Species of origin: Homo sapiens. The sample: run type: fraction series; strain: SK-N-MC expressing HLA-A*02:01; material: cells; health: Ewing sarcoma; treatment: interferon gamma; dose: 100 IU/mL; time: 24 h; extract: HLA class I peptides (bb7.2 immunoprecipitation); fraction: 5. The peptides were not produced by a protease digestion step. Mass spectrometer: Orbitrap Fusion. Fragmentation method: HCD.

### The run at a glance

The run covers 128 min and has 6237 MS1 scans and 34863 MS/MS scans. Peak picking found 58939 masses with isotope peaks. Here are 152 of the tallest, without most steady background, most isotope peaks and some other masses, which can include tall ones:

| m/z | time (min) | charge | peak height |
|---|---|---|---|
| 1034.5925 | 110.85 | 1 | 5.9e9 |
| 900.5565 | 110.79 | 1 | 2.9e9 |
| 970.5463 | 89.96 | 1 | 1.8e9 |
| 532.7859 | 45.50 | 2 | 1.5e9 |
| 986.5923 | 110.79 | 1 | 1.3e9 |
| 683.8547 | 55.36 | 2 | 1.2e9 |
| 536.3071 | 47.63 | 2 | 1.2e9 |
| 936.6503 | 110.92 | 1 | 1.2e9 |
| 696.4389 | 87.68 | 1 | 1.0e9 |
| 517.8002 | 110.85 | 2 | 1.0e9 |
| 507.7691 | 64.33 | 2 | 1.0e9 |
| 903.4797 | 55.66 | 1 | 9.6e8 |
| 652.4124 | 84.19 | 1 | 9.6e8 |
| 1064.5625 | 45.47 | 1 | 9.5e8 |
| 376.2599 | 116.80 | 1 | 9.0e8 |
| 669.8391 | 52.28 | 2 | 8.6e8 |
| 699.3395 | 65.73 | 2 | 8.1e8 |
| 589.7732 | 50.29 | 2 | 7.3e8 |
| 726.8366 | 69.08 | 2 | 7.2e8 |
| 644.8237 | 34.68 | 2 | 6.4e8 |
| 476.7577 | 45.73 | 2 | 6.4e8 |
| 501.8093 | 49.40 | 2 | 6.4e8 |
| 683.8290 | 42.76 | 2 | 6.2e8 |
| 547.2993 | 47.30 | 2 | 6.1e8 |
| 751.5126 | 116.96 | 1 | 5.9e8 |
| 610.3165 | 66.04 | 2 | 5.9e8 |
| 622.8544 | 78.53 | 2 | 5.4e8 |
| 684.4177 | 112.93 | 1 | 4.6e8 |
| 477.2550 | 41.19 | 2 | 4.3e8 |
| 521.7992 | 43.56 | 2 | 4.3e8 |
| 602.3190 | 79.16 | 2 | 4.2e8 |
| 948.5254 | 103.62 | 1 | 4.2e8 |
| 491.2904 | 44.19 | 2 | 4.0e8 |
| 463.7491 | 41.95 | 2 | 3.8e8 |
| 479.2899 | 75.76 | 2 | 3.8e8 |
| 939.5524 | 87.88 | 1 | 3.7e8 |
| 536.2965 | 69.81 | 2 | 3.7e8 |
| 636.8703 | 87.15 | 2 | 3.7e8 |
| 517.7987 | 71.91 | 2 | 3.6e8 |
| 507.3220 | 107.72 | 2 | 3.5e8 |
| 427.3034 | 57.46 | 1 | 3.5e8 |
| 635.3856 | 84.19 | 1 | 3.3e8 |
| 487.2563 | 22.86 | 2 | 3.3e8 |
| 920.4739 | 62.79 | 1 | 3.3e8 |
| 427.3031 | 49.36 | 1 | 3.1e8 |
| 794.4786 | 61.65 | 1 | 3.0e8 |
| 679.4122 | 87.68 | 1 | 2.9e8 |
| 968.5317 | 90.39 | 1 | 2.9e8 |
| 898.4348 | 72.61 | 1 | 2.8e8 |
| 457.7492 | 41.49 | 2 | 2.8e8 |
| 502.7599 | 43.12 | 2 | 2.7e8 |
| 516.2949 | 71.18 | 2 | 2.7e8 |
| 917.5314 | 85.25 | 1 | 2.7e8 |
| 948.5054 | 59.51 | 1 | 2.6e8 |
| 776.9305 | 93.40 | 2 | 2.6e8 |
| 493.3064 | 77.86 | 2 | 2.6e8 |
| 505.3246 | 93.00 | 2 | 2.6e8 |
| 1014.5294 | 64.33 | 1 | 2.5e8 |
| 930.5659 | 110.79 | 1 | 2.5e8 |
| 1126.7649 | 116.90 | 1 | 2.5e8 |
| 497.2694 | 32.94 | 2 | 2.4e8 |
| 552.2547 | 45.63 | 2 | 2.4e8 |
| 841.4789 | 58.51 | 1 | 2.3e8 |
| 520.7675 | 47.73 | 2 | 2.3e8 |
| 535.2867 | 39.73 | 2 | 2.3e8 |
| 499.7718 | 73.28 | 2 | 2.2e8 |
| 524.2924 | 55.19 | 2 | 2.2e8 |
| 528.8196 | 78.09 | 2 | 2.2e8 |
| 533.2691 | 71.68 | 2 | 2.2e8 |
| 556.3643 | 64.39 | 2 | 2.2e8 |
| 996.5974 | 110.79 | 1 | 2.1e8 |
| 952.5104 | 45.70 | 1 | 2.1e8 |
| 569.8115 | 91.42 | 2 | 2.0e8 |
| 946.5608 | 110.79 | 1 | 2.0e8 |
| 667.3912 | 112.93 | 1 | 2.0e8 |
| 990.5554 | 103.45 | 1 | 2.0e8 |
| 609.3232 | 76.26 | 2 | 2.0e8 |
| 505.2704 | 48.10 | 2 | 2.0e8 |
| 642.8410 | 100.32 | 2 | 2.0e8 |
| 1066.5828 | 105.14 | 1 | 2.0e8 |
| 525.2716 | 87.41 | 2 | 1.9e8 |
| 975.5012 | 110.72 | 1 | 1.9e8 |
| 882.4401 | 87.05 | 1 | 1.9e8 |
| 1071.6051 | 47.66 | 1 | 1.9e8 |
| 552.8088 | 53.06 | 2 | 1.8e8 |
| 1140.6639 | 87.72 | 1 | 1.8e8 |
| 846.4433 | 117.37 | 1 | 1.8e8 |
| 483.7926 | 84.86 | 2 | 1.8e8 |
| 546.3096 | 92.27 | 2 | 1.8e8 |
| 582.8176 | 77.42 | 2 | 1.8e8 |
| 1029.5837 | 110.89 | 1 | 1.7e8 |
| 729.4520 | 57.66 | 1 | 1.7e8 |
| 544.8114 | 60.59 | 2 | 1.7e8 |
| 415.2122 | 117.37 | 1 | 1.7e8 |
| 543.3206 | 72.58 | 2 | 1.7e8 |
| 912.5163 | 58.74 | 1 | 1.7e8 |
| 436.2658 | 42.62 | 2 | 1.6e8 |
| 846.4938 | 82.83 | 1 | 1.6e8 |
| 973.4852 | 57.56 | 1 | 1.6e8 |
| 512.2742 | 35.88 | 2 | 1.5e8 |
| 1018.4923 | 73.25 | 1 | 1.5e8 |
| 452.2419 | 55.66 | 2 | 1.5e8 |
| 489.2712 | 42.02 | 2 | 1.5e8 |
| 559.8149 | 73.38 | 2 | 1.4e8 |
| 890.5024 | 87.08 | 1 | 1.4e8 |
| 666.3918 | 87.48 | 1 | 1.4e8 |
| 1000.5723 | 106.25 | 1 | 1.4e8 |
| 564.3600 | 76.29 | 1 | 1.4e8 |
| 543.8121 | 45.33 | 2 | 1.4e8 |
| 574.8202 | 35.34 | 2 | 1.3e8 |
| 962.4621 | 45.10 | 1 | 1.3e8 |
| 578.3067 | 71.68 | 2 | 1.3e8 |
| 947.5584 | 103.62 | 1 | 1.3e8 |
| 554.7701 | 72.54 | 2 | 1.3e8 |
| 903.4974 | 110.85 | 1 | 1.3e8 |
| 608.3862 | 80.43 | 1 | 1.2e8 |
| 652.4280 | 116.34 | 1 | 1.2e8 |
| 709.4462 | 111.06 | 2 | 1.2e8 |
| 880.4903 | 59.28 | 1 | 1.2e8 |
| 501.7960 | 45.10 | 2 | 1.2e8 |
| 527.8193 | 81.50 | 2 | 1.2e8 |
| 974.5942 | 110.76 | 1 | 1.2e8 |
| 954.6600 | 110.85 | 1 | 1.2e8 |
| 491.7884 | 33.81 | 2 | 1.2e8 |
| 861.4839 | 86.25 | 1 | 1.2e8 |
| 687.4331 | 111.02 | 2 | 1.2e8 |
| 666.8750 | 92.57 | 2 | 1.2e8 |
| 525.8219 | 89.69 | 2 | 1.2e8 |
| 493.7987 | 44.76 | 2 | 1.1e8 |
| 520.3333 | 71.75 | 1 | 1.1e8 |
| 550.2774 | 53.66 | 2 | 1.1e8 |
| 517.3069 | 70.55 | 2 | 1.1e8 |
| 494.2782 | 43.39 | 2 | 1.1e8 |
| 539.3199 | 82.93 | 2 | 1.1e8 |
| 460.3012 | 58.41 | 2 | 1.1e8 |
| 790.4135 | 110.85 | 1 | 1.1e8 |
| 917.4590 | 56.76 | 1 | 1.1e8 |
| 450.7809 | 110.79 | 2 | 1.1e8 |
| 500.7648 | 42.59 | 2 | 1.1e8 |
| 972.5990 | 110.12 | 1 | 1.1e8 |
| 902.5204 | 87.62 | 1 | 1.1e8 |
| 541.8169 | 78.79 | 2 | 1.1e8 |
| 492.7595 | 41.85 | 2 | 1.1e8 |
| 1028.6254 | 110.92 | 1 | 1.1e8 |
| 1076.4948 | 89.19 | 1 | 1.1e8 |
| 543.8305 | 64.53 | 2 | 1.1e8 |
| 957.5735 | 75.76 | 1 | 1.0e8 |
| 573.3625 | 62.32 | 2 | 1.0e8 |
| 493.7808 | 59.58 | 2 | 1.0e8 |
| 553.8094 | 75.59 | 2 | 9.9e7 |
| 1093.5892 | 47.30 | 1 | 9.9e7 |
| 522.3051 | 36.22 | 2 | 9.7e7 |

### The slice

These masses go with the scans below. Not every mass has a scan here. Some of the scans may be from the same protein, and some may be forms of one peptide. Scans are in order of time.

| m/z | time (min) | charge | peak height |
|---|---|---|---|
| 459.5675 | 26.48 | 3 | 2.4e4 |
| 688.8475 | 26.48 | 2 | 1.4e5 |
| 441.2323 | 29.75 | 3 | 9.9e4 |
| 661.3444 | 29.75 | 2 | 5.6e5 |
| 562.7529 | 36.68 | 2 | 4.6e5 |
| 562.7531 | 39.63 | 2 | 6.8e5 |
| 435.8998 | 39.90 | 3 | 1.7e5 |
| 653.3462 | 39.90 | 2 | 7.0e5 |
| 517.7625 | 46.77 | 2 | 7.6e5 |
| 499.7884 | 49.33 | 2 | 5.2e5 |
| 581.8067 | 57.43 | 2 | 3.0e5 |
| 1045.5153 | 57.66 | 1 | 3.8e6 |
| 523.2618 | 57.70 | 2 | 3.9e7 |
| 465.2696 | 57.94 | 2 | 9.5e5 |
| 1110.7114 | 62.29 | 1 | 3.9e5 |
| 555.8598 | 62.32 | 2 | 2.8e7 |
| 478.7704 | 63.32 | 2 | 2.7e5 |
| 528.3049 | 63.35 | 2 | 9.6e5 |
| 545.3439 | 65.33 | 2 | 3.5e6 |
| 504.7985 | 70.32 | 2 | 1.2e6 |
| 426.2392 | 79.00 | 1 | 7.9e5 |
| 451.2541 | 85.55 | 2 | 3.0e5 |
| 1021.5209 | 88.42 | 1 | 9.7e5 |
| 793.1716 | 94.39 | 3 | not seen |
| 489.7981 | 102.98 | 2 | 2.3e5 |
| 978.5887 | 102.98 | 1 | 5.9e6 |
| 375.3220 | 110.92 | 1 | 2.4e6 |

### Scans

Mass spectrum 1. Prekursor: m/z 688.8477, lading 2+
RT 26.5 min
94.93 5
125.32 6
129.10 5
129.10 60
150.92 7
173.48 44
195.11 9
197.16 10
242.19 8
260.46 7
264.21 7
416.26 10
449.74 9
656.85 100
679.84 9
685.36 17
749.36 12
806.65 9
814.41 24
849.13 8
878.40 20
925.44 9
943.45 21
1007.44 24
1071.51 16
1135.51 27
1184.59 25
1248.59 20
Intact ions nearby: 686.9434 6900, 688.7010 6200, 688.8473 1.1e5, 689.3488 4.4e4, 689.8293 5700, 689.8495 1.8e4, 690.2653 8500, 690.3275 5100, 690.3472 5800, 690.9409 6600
Assignments: 416.26 (y3), 749.36 (y6), 878.40 (y7), 1007.44 (y8), 1135.51 (y9), 1248.59 (y10), 242.19 (b2), 685.36 (b6), 814.41 (y7-64), 943.45 (y8-64), 1071.51 (y9-64), 1184.59 (y10-64), 656.85 (precursor-64(2+)), 679.84 (precursor-18(2+))
Candidate sequences:
- KLQEEGM[Oxidation]ERQL (0.99)
Source protein: E3 ubiquitin-protein ligase LRSAM1 (LRSAM1, Q6UWE0)

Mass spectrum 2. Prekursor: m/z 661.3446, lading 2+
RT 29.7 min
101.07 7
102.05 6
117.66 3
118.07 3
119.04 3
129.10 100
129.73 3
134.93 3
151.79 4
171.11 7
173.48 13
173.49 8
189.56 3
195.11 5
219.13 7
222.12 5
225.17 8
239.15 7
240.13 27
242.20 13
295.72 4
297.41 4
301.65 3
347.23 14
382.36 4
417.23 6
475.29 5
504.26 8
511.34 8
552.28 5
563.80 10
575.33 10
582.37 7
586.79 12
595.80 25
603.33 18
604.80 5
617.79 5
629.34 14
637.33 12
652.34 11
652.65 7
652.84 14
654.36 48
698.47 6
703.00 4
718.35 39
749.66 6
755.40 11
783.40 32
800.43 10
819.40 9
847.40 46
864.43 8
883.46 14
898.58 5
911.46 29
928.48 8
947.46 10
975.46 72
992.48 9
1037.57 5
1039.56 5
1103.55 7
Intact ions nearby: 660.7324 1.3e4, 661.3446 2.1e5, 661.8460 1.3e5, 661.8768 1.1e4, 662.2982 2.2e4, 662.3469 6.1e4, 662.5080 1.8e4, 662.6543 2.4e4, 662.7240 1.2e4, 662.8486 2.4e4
Assignments: 219.13 (y2), 347.23 (y3), 475.29 (y4), 417.23 (b3), 504.26 (b4), 603.33 (b5), 718.35 (b6), 847.40 (b7), 975.46 (b8), 1103.55 (b9), 552.28 (b9(2+)), 595.80 (b10(2+)), 654.36 (b6-64), 783.40 (b7-64), 911.46 (b8-64), 1039.56 (b9-64), 586.79 (b10-18(2+)), 242.20 (a2), 575.33 (a5), 819.40 (a7), 947.46 (a8), 629.34 (precursor-64(2+)), 652.34 (precursor-18(2+)), 101.07 (immonium Q), 102.05 (immonium E), 652.84 (precursor-18(2+) 13C)
Candidate sequences:
- RIM[Oxidation]SVDEQKSL (0.99)
Source protein: Paraneoplastic antigen Ma2 (PNMA2, Q9UL42)

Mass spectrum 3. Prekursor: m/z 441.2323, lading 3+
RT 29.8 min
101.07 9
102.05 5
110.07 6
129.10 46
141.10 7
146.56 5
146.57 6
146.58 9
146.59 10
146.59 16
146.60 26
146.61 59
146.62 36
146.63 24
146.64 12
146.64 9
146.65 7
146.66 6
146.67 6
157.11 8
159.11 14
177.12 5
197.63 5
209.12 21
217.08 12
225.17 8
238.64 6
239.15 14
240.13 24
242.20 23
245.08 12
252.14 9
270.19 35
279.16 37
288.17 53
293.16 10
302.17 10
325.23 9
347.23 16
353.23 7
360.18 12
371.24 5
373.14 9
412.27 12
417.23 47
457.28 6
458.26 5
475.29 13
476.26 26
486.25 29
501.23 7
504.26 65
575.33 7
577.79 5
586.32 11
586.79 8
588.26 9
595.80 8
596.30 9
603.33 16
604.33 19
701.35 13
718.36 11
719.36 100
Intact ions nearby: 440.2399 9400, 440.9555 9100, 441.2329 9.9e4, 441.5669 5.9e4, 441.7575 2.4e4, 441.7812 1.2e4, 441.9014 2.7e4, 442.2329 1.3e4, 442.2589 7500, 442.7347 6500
Same neutral mass as scan 2, in a different charge state and at about the same time. Shared peaks include that scan's b3, b4, b5, b6, b10(2+), y3 and y4.
Assignments: 347.23 (y3), 475.29 (y4), 604.33 (y5), 719.36 (y6), 360.18 (y6(2+)), 270.19 (b2), 417.23 (b3), 209.12 (b3(2+)), 504.26 (b4), 603.33 (b5), 302.17 (b5(2+)), 718.36 (b6), 595.80 (b10(2+)), 457.28 (y4-18), 458.26 (y4-17), 586.32 (y5-18), 701.35 (y6-18), 353.23 (b3-64), 486.25 (b4-18), 293.16 (b5-18(2+)), 586.79 (b10-18(2+)), 242.20 (a2), 476.26 (a4), 575.33 (a5), 217.08 (internal-DE-28), 245.08 (internal-DE), 373.14 (internal-DEQ), 501.23 (internal-DEQK), 101.07 (immonium Q), 102.05 (immonium E), 596.30 (b10(2+) 13C)
Candidate sequences:
- RIM[Oxidation]SVDEQKSL (0.99)
Source protein: Paraneoplastic antigen Ma2 (PNMA2, Q9UL42)

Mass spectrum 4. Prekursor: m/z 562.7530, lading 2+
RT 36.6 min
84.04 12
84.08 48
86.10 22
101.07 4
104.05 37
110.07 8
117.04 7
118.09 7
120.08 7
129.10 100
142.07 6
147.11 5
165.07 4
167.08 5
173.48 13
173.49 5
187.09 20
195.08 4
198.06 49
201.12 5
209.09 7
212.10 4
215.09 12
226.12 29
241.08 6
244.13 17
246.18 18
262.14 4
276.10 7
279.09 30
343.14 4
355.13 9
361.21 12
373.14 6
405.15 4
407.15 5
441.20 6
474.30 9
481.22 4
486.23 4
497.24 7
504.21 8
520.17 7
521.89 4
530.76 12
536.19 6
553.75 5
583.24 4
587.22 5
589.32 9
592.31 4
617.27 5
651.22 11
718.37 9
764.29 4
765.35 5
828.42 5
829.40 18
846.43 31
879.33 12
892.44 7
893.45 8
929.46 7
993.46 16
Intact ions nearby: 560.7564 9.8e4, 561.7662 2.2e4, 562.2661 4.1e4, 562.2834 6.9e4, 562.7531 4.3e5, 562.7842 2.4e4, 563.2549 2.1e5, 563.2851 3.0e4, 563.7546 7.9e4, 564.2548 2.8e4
Assignments: 118.09 (y1), 246.18 (y2), 361.21 (y3), 474.30 (y4), 589.32 (y5), 718.37 (y6), 846.43 (y7), 993.46 (y8), 497.24 (y8(2+)), 279.09 (b2), 407.15 (b3), 536.19 (b4), 651.22 (b5), 879.33 (b7), 504.21 (b8(2+)), 828.42 (y7-18), 829.40 (y7-17), 929.46 (y8-64), 215.09 (b2-64), 343.14 (b3-64), 587.22 (b5-64), 530.76 (precursor-64(2+)), 553.75 (precursor-18(2+)), 355.13 (internal-QED-18), 373.14 (internal-QED), 405.15 (internal-M[Oxidation]QE), 486.23 (internal-QEDI), 520.17 (internal-M[Oxidation]QED), 84.04 (immonium E-18), 84.08 (immonium K-17), 86.10 (immonium L/I), 101.07 (immonium Q), 104.05 (immonium M)
Candidate sequences:
- MM[Oxidation]QEDIDKV (0.95)
Source protein: E3 ubiquitin-protein ligase DZIP3 (DZIP3, Q86Y13)

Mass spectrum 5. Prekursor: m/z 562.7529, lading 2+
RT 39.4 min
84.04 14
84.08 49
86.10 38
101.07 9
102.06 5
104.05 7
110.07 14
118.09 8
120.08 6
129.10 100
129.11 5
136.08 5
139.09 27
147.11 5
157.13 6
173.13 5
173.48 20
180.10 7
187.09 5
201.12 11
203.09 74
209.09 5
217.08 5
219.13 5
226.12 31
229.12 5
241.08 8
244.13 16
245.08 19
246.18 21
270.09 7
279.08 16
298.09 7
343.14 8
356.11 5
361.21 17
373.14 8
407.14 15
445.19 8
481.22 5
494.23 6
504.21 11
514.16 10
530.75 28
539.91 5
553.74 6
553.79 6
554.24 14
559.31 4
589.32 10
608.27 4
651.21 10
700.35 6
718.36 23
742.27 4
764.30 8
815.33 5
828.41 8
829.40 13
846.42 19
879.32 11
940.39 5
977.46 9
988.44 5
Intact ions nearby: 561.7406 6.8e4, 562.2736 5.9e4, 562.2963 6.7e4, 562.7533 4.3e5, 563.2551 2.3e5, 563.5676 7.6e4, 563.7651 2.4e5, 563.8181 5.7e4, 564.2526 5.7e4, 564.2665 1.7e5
Same precursor as scan 4, but 3 min later. A modification may sit on another residue here, which would move the fragments between the two sites. The peaks in common include scan 4's b7, b8(2+), y1, y2, y3, y5, y6 and y7.
Assignments: 118.09 (y1), 246.18 (y2), 361.21 (y3), 589.32 (y5), 718.36 (y6), 846.42 (y7), 977.46 (y8), 279.08 (b2), 407.14 (b3), 651.21 (b5), 764.30 (b6), 879.32 (b7), 504.21 (b8(2+)), 700.35 (y6-18), 828.41 (y7-18), 829.40 (y7-17), 343.14 (b3-64), 815.33 (b7-64), 530.75 (precursor-64(2+)), 554.24 (precursor-17(2+)), 373.14 (internal-QED), 84.04 (immonium E-18), 84.08 (immonium K-17), 86.10 (immonium L/I), 101.07 (immonium Q), 102.06 (immonium E), 104.05 (immonium M)
Candidate sequences:
- M[Oxidation]MQEDIDKV (0.85)
- MM[Oxidation]QEDIDKV (0.15)
Source protein: E3 ubiquitin-protein ligase DZIP3 (DZIP3, Q86Y13)

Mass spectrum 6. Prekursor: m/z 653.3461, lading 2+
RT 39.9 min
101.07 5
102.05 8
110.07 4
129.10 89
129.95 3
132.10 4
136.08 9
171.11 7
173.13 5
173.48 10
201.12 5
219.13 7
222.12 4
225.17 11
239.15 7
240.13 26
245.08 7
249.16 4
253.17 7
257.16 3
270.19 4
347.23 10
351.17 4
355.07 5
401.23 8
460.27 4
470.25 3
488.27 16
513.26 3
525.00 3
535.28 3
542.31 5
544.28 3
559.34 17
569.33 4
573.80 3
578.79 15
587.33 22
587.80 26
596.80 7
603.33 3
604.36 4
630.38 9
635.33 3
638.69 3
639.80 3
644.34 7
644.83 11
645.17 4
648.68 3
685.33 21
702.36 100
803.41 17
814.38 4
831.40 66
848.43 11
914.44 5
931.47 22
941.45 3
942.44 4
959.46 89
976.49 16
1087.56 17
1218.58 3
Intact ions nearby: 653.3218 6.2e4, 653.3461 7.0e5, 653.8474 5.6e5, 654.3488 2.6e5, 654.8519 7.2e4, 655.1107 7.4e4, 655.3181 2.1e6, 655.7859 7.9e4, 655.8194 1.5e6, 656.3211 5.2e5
Relative to scan 2, the neutral mass is about 16.00 Da lighter. The peaks in common include scan 2's y2 and y3. Moved by the same mass: that scan's b3 to 401.23, b4 to 488.27, b5 to 587.33, b6 to 702.36, b7 to 831.40.
Assignments: 132.10 (y1), 219.13 (y2), 347.23 (y3), 270.19 (b2), 401.23 (b3), 488.27 (b4), 587.33 (b5), 702.36 (b6), 831.40 (b7), 959.46 (b8), 1087.56 (b9), 544.28 (b9(2+)), 587.80 (b10(2+)), 201.12 (y2-18), 253.17 (b2-17), 470.25 (b4-18), 569.33 (b5-18), 685.33 (b6-17), 814.38 (b7-17), 941.45 (b8-18), 942.44 (b8-17), 535.28 (b9-18(2+)), 578.79 (b10-18(2+)), 460.27 (a4), 559.34 (a5), 803.41 (a7), 931.47 (a8), 644.34 (precursor-18(2+)), 644.83 (precursor-17(2+)), 245.08 (internal-DE), 257.16 (internal-QK), 101.07 (immonium Q), 102.05 (immonium E)
Candidate sequences:
- RIMSVDEQKSL (0.99)
Source protein: Paraneoplastic antigen Ma2 (PNMA2, Q9UL42)

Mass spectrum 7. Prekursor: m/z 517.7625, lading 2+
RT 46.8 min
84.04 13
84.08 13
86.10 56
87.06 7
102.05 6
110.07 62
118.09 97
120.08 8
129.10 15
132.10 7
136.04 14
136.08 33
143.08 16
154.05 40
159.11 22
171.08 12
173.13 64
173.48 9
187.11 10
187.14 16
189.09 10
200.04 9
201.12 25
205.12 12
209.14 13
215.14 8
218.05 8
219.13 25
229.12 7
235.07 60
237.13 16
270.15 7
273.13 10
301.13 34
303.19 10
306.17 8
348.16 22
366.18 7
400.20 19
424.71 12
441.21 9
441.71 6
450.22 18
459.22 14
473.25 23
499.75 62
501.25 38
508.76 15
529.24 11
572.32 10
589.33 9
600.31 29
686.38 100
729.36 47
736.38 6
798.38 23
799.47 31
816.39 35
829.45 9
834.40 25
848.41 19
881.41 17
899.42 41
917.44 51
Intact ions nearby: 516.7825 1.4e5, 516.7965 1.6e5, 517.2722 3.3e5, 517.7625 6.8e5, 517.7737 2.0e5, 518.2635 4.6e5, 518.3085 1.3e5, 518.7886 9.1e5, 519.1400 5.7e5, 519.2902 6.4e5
Assignments: 118.09 (y1), 219.13 (y2), 306.17 (y3), 834.40 (y7), 201.12 (b2), 501.25 (b4), 600.31 (b5), 729.36 (b6), 816.39 (b7), 917.44 (b8), 459.22 (b8(2+)), 798.38 (b7-18), 899.42 (b8-18), 450.22 (b8-18(2+)), 173.13 (a2), 473.25 (a4), 572.32 (a5), 508.76 (precursor-18(2+)), 171.08 (internal-ST-18), 189.09 (internal-ST), 209.14 (internal-HV-28), 229.12 (internal-VE), 237.13 (internal-HV), 273.13 (internal-YH-28), 301.13 (internal-YH), 366.18 (internal-HVE), 400.20 (internal-YHV), 529.24 (internal-YHVE), 84.04 (immonium E-18), 86.10 (immonium L/I), 102.05 (immonium E), 110.07 (immonium H), 136.08 (immonium Y)
Candidate sequences:
- SLYHVESTV (0.99)
Source protein: GATOR2 complex protein MIOS (MIOS, Q9NXC5)
Apparently also in the isolation window: SM[Oxidation]LPTLREA, 2+, precursor 517.27. Ions: 235.07 (b2), 348.16 (b3), 589.33 (y5), 686.38 (y6), 799.47 (y7)

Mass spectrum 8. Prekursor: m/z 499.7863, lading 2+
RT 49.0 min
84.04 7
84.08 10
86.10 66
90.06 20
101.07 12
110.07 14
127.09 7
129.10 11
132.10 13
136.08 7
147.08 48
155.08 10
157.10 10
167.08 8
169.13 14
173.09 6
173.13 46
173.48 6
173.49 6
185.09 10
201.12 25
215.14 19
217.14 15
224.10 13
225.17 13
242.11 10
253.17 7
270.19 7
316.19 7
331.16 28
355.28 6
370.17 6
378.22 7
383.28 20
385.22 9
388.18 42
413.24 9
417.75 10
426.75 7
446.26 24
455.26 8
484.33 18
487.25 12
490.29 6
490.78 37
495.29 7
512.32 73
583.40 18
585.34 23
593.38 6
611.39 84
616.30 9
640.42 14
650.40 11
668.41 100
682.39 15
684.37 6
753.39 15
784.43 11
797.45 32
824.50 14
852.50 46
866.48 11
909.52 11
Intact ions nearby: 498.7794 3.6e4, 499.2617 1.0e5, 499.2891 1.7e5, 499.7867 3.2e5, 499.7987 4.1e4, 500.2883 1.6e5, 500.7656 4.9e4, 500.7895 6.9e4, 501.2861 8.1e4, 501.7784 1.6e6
Assignments: 90.06 (y1), 147.08 (y2), 331.16 (y4), 388.18 (y5), 487.25 (y6), 616.30 (y7), 270.19 (b2), 383.28 (b3), 512.32 (b4), 611.39 (b5), 668.41 (b6), 852.50 (b8), 426.75 (b8(2+)), 909.52 (b9), 455.26 (b9(2+)), 370.17 (y5-18), 253.17 (b2-17), 495.29 (b4-17), 593.38 (b5-18), 650.40 (b6-18), 417.75 (b8-18(2+)), 446.26 (b9-18(2+)), 355.28 (a3), 484.33 (a4), 583.40 (a5), 640.42 (a6), 824.50 (a8), 490.78 (precursor-18(2+)), 127.09 (internal-GP-28), 129.10 (internal-VG-28), 155.08 (internal-GP), 157.10 (internal-VG), 167.08 (internal-PS-18), 185.09 (internal-PS), 224.10 (internal-GPS-18), 242.11 (internal-GPS), 84.04 (immonium E-18), 86.10 (immonium L/I)
Candidate sequences:
- RLIEVGPSGA (0.99)
Source protein: Ankyrin-2 (ANK2, Q01484)
Apparently also in the isolation window: TVIRDPPSI, 2+, precursor 499.29. Ions: 132.10 (y1), 201.12 (b2), 316.19 (y3), 413.24 (y4), 585.34 (b5), 682.39 (b6), 684.37 (y6), 797.45 (y7), 866.48 (b8)

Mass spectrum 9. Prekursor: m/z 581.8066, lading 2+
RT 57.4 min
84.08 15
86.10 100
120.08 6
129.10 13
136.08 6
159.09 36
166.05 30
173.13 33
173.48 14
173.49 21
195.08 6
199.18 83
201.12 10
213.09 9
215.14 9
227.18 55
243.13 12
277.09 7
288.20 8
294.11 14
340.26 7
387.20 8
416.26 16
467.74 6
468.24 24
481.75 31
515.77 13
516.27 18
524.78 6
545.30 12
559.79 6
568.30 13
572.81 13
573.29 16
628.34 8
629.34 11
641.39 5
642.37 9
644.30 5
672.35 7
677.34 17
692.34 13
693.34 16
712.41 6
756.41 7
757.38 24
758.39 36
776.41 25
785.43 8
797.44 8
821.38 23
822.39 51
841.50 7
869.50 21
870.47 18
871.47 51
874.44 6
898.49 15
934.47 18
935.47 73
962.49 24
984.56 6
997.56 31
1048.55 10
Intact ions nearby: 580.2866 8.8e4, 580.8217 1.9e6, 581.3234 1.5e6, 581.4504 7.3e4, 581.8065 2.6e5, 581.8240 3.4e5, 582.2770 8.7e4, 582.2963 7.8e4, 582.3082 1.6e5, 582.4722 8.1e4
Assignments: 166.05 (y1), 294.11 (y2), 677.34 (y5), 776.41 (y6), 962.49 (y7), 481.75 (y7(2+)), 201.12 (b2), 387.20 (b3), 642.37 (b5), 756.41 (b6), 869.50 (b7), 997.56 (b8), 277.09 (y2-17), 712.41 (y6-64), 898.49 (y7-64), 173.13 (a2), 841.50 (a7), 573.29 (precursor-17(2+)), 86.10 (immonium L/I), 159.09 (immonium W)
Candidate sequences:
- SLWVRNIQM[Oxidation] (0.99)
Source protein: CMP-sialic acid transporter (SLC35A1, P78382)
Apparently also in the isolation window: LLIEM[Oxidation]EQRL, 2+, precursor 580.82. Ions: 227.18 (b2), 288.20 (y2), 340.26 (b3), 416.26 (y3), 545.30 (y4), 692.34 (y5), 821.38 (y6), 934.47 (y7)

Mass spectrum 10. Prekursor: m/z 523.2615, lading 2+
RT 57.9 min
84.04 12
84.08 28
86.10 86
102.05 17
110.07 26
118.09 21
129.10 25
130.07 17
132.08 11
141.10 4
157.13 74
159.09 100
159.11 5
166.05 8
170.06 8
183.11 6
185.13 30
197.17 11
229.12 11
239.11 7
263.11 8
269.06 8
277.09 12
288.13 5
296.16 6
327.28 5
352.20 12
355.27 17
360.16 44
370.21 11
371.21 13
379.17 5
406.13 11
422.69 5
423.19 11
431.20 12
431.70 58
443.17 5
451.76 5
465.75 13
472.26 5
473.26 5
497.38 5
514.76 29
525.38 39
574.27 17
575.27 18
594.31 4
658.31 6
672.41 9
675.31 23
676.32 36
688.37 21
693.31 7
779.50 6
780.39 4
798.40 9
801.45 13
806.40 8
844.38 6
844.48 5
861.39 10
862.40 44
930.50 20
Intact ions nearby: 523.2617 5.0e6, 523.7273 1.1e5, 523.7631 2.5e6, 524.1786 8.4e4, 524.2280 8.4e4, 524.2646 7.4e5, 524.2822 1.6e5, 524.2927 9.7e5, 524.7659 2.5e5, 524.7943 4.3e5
Assignments: 370.21 (y3), 574.27 (y5), 675.31 (y6), 861.39 (y7), 431.20 (y7(2+)), 185.13 (b2), 371.21 (b3), 472.26 (b4), 676.32 (b6), 352.20 (y3-18), 658.31 (b6-18), 157.13 (a2), 239.11 (internal-HT), 288.13 (internal-WT), 443.17 (internal-TGM[Oxidation]H), 86.10 (immonium L/I), 110.07 (immonium H), 159.09 (immonium W)
Candidate sequences:
- ALWTGM[Oxidation]HTI (0.99)
Source protein: Rabankyrin-5 (ANKFY1, Q9P2R3)

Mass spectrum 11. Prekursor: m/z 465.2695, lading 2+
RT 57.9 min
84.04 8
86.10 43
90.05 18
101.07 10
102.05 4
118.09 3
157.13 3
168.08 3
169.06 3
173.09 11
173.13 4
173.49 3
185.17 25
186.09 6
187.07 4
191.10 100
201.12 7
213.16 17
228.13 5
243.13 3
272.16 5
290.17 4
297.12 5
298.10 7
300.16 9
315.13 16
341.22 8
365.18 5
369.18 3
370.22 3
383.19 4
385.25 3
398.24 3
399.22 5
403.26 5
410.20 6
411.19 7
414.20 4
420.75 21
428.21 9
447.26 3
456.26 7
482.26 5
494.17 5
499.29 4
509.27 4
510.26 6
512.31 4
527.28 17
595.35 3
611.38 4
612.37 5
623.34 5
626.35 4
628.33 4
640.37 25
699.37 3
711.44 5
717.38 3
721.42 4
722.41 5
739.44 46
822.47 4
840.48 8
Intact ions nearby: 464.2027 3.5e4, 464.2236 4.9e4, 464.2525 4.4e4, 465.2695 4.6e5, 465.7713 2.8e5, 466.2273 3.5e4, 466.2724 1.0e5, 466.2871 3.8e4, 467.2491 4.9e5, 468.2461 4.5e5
Assignments: 90.05 (y1), 191.10 (y2), 290.17 (y3), 403.26 (y4), 717.38 (y7), 213.16 (b2), 341.22 (b3), 398.24 (b4), 527.28 (b5), 640.37 (b6), 739.44 (b7), 840.48 (b8), 173.09 (y2-18), 272.16 (y3-18), 385.25 (y4-18), 699.37 (y7-18), 509.27 (b5-18), 510.26 (b5-17), 623.34 (b6-17), 721.42 (b7-18), 722.41 (b7-17), 822.47 (b8-18), 185.17 (a2), 499.29 (a5), 612.37 (a6), 711.44 (a7), 456.26 (precursor-18(2+)), 169.06 (internal-GE-18), 173.13 (internal-VT-28), 186.09 (internal-QG), 187.07 (internal-GE), 201.12 (internal-VT), 228.13 (internal-VQ), 243.13 (internal-EL), 297.12 (internal-QGE-18), 300.16 (internal-GEL), 315.13 (internal-QGE), 399.22 (internal-GELV), 414.20 (internal-VQGE), 428.21 (internal-QGEL), 84.04 (immonium E-18), 86.10 (immonium L/I), 101.07 (immonium Q), 102.05 (immonium E)
Candidate sequences:
- LVQGELVTA (0.99)
Source protein: Alpha-adducin (ADD1, P35611)

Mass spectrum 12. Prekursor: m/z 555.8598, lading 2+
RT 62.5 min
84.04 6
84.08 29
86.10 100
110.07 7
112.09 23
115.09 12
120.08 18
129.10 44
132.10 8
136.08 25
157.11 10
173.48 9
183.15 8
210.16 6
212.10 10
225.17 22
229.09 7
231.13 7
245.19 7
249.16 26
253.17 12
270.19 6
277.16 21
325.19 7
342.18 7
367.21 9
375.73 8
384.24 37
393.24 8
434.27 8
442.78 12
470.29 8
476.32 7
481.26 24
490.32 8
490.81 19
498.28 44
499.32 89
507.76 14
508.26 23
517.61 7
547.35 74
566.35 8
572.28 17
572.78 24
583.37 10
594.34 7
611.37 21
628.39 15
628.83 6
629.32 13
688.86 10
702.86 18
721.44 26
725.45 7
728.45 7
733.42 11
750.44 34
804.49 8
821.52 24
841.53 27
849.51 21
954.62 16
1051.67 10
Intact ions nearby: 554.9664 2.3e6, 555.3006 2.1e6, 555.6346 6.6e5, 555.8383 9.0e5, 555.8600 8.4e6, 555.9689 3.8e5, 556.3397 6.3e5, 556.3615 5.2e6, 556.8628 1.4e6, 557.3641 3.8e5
Assignments: 132.10 (y1), 245.19 (y2), 841.53 (y7), 954.62 (y8), 270.19 (b2), 384.24 (b3), 498.28 (b4), 611.37 (b5), 490.32 (b8(2+)), 253.17 (b2-17), 367.21 (b3-17), 481.26 (b4-17), 594.34 (b5-17), 750.44 (b6-17), 375.73 (b6-17(2+)), 849.51 (b7-17), 470.29 (a4), 583.37 (a5), 547.35 (precursor-17(2+)), 342.18 (internal-LNN), 86.10 (immonium L/I), 112.09 (immonium R-17)
Candidate sequences:
- RLNNIRVLL (0.99)
Source protein: Rabankyrin-5 (ANKFY1, Q9P2R3)

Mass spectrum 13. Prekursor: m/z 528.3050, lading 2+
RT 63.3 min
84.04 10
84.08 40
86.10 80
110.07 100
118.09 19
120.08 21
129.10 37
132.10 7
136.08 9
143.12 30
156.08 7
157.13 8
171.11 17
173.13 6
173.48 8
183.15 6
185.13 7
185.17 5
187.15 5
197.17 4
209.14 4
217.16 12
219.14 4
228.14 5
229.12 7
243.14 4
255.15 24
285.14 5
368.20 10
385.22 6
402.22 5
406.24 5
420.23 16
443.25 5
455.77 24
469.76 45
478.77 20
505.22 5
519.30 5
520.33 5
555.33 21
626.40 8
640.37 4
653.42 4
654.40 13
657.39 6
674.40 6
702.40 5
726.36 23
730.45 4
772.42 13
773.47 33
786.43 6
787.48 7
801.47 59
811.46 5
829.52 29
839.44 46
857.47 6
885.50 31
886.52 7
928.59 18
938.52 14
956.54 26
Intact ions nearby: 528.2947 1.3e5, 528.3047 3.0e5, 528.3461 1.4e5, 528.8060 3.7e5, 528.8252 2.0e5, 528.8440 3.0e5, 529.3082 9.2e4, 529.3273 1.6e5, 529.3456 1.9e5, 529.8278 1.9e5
Assignments: 118.09 (y1), 255.15 (y2), 402.22 (y3), 657.39 (y5), 772.42 (y6), 885.50 (y7), 443.25 (y7(2+)), 956.54 (y8), 478.77 (y8(2+)), 171.11 (b2), 555.33 (b5), 654.40 (b6), 801.47 (b7), 143.12 (a2), 626.40 (a6), 773.47 (a7), 519.30 (precursor-18(2+)), 157.13 (internal-AL-28), 185.13 (internal-AL), 229.12 (internal-LD), 285.14 (internal-FH), 385.22 (internal-LDR), 86.10 (immonium L/I), 110.07 (immonium H), 120.08 (immonium F)
Candidate sequences:
- VALDRVFHV (0.99)
Source protein: Thyroid receptor-interacting protein 6 (TRIP6, Q15654)

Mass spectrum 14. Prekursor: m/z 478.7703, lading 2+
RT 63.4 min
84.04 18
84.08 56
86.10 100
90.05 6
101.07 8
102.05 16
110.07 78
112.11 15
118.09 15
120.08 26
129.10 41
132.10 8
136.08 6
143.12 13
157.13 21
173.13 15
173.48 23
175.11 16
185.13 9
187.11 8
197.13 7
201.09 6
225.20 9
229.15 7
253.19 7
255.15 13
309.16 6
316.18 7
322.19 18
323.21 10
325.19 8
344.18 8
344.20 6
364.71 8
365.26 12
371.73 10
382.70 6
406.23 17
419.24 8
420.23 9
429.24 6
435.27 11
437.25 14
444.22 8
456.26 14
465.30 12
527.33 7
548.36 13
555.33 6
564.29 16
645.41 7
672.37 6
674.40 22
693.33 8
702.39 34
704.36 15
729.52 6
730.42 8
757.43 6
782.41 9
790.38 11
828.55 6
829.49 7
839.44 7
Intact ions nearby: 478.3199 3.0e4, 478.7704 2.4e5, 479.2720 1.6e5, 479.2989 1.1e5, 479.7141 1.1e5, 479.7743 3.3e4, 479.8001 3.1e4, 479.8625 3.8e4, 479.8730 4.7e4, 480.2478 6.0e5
Against scan 13, the neutral mass is about 99.07 Da lighter. The peaks in common include that scan's y1 and y2. Moved by the same mass: that scan's b5 to 456.26 (b4 here), b6 to 555.33 (b5 here), b7 to 702.39 (b6 here).
Assignments: 118.09 (y1), 255.15 (y2), 185.13 (b2), 456.26 (b4), 555.33 (b5), 702.39 (b6), 420.23 (b7(2+)), 157.13 (a2), 527.33 (a5), 674.40 (a6), 86.10 (immonium L/I), 110.07 (immonium H), 120.08 (immonium F)
Candidate sequences:
- ALDRVFHV (0.95)
Source protein: Thyroid receptor-interacting protein 6 (TRIP6, Q15654)

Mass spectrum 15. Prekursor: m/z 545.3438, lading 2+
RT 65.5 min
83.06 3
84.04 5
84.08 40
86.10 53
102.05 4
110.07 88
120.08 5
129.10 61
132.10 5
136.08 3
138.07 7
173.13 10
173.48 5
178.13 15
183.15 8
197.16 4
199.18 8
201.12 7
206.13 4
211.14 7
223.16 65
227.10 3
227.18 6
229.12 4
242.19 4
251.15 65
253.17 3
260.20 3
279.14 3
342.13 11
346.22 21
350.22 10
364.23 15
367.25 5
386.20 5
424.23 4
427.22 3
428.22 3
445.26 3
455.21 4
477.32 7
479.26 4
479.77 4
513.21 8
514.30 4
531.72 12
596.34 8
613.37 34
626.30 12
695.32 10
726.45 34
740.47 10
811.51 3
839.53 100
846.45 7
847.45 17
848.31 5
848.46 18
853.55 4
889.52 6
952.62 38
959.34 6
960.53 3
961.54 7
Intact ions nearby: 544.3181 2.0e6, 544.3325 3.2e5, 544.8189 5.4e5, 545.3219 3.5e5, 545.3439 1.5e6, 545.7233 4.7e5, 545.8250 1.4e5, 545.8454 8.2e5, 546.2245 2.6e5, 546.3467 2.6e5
Assignments: 613.37 (y5), 726.45 (y6), 839.53 (y7), 952.62 (y8), 251.15 (b2), 364.23 (b3), 477.32 (b4), 229.12 (y2-18), 386.20 (y3-17), 596.34 (y5-17), 346.22 (b3-18), 223.16 (a2), 183.15 (internal-IP-28), 199.18 (internal-LI-28), 211.14 (internal-IP), 227.18 (internal-LI), 367.25 (internal-PLR), 84.04 (immonium E-18), 86.10 (immonium L/I), 102.05 (immonium E), 110.07 (immonium H)
Candidate sequences:
- HLIIPLREV (0.99)
Source protein: TBC1 domain family member 9B (TBC1D9B, Q66K14)

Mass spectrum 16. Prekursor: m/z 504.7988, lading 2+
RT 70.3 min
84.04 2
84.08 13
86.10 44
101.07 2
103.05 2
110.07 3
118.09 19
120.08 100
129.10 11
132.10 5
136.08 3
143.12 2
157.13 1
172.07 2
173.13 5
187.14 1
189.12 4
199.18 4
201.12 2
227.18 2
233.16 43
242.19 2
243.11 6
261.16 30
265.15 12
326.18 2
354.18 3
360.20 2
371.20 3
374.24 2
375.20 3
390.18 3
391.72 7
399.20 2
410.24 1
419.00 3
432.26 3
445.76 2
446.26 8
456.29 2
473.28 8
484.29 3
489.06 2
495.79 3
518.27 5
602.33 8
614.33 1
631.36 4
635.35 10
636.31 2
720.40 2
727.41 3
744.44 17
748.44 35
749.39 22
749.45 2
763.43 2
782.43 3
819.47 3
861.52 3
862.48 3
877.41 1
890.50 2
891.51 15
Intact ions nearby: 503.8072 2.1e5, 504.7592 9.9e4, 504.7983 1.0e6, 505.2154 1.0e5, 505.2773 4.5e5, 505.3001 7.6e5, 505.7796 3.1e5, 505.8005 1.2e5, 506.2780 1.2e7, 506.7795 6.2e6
Assignments: 118.09 (y1), 265.15 (y2), 635.35 (y6), 748.44 (y7), 861.52 (y8), 261.16 (b2), 374.24 (b3), 744.44 (b7), 891.51 (b8), 446.26 (b8(2+)), 375.20 (y4-18), 727.41 (b7-17), 233.16 (a2), 495.79 (precursor-18(2+)), 172.07 (internal-NG), 199.18 (internal-LI-28), 227.18 (internal-LI), 242.19 (internal-IK), 243.11 (internal-NGA), 371.20 (internal-KNGA), 390.18 (internal-NGAF), 84.08 (immonium K-17), 86.10 (immonium L/I), 120.08 (immonium F)
Candidate sequences:
- FLIKNGAFV (0.99)
Source protein: Rabankyrin-5 (ANKFY1, Q9P2R3)

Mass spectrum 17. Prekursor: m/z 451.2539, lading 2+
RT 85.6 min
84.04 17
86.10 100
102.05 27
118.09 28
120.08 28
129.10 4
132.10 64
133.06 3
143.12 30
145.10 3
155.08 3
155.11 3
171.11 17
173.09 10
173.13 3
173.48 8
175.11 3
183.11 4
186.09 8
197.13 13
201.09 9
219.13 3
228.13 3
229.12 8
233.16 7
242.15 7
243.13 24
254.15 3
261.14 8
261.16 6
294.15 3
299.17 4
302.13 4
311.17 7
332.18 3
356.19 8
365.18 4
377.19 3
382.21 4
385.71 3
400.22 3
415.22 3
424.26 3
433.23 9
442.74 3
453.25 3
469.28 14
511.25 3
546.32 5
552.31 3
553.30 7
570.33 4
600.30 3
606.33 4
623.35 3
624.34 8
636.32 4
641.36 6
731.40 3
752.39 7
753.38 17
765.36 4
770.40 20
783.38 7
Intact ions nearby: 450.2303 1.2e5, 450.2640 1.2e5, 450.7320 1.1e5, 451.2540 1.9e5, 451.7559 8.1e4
Assignments: 132.10 (y1), 261.14 (y2), 332.18 (y3), 433.23 (y4), 546.32 (y5), 731.40 (y7), 171.11 (b2), 242.15 (b3), 356.19 (b4), 469.28 (b5), 570.33 (b6), 641.36 (b7), 770.40 (b8), 243.13 (y2-18), 415.22 (y4-18), 552.31 (b6-18), 553.30 (b6-17), 623.35 (b7-18), 624.34 (b7-17), 752.39 (b8-18), 753.38 (b8-17), 143.12 (a2), 442.74 (precursor-17(2+)), 145.10 (internal-TA-28), 155.08 (internal-TA-18), 173.09 (internal-TA), 186.09 (internal-AN), 201.09 (internal-AE), 228.13 (internal-NL), 299.17 (internal-LAN), 302.13 (internal-TAE), 400.22 (internal-ANLT), 84.04 (immonium E-18), 86.10 (immonium L/I), 102.05 (immonium E)
Candidate sequences:
- GLANLTAEL (0.99)
Source protein: Rabankyrin-5 (ANKFY1, Q9P2R3)

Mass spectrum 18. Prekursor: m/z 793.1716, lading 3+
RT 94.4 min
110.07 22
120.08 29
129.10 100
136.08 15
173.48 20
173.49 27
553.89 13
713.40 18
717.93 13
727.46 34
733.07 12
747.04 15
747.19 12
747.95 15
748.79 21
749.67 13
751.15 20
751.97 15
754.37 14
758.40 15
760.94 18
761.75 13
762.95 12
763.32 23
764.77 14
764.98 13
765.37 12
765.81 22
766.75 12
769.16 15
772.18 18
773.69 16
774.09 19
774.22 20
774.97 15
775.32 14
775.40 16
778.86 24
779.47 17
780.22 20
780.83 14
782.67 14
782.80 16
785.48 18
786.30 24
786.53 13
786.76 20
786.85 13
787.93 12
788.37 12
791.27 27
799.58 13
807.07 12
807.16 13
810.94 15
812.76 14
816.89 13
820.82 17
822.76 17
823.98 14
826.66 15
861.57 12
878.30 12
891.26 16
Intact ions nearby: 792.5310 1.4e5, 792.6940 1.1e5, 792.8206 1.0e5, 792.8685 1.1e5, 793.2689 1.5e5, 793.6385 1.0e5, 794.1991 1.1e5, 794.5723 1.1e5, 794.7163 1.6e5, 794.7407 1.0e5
Assignments: none made
Candidate sequences: no reliable match

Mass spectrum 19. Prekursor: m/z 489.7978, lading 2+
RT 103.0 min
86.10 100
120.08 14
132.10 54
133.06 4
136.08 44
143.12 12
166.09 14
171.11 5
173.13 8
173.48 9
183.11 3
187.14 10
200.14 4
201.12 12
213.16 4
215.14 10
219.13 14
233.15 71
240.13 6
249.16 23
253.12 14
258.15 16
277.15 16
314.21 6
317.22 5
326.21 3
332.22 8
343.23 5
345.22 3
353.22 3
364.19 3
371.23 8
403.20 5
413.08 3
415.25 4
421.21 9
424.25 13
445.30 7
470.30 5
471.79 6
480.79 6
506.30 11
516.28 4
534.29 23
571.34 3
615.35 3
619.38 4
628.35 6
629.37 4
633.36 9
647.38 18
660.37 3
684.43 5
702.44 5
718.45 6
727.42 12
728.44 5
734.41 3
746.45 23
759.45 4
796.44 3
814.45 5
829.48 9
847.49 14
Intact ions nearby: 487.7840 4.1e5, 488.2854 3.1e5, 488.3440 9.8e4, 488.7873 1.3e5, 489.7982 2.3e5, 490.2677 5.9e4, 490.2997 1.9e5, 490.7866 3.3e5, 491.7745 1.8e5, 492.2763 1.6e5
Assignments: 132.10 (y1), 233.15 (y2), 332.22 (y3), 445.30 (y4), 702.44 (y7), 277.15 (b2), 364.19 (b3), 421.21 (b4), 534.29 (b5), 647.38 (b6), 746.45 (b7), 847.49 (b8), 215.14 (y2-18), 314.21 (y3-18), 684.43 (y7-18), 403.20 (b4-18), 516.28 (b5-18), 629.37 (b6-18), 728.44 (b7-18), 829.48 (b8-18), 249.16 (a2), 506.30 (a5), 619.38 (a6), 718.45 (a7), 480.79 (precursor-18(2+)), 143.12 (internal-GI-28), 171.11 (internal-GI), 173.13 (internal-LS-28), 183.11 (internal-LS-18), 201.12 (internal-LS), 213.16 (internal-IV), 240.13 (internal-LSG-18), 258.15 (internal-LSG), 371.23 (internal-LSGI), 86.10 (immonium L/I), 136.08 (immonium Y)
Candidate sequences:
- YLSGIIVTL (0.99)
Source protein: CMP-sialic acid transporter (SLC35A1, P78382)

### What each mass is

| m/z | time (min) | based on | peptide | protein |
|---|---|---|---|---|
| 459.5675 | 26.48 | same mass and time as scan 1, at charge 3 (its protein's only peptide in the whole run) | KLQEEGM[Oxidation]ERQL | LRSAM1 (rests on one peptide) |
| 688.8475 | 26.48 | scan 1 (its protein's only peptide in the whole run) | KLQEEGM[Oxidation]ERQL | LRSAM1 (rests on one peptide) |
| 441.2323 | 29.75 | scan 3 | RIM[Oxidation]SVDEQKSL | PNMA2 |
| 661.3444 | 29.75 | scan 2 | RIM[Oxidation]SVDEQKSL | PNMA2 |
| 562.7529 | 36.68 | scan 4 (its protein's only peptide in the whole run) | MM[Oxidation]QEDIDKV | DZIP3 (rests on one peptide) |
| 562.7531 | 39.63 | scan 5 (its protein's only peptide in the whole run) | M[Oxidation]MQEDIDKV (site uncertain) | DZIP3 (rests on one peptide) |
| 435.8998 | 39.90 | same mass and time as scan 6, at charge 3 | RIMSVDEQKSL | PNMA2 |
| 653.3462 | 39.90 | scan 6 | RIMSVDEQKSL | PNMA2 |
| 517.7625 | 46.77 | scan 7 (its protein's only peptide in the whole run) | SLYHVESTV | MIOS (rests on one peptide) |
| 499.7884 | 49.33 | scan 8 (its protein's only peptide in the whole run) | RLIEVGPSGA | ANK2 (rests on one peptide) |
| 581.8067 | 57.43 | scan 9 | SLWVRNIQM[Oxidation] | SLC35A1 |
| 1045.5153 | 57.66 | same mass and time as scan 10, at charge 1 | ALWTGM[Oxidation]HTI | ANKFY1 |
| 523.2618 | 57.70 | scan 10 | ALWTGM[Oxidation]HTI | ANKFY1 |
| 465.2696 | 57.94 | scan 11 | LVQGELVTA | ADD1 |
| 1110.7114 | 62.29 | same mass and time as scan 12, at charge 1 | RLNNIRVLL | ANKFY1 |
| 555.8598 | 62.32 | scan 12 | RLNNIRVLL | ANKFY1 |
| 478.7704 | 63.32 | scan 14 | ALDRVFHV | TRIP6 |
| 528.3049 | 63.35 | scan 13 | VALDRVFHV | TRIP6 |
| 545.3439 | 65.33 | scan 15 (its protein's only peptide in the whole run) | HLIIPLREV | TBC1D9B (rests on one peptide) |
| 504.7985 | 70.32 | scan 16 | FLIKNGAFV | ANKFY1 |
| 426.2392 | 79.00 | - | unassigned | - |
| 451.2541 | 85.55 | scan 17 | GLANLTAEL | ANKFY1 |
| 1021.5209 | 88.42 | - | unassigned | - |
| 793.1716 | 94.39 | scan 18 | unassigned | - |
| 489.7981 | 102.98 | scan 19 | YLSGIIVTL | SLC35A1 |
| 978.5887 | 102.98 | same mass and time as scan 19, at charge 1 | YLSGIIVTL | SLC35A1 |
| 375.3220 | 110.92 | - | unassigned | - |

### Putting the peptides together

- Scans 9 and 19: 2 peptides of CMP-sialic acid transporter (SLC35A1, P78382). These scans cover residues 205-222 of its 337 residues.
- Scans 10, 12, 16 and 17: 4 peptides of Rabankyrin-5 (ANKFY1, Q9P2R3). These scans cover residues 307-315, 502-510, 596-604 and 984-992 of its 1169 residues.
- Scans 13 and 14: 2 peptides of Thyroid receptor-interacting protein 6 (TRIP6, Q15654). These scans cover residues 294-302 of its 476 residues.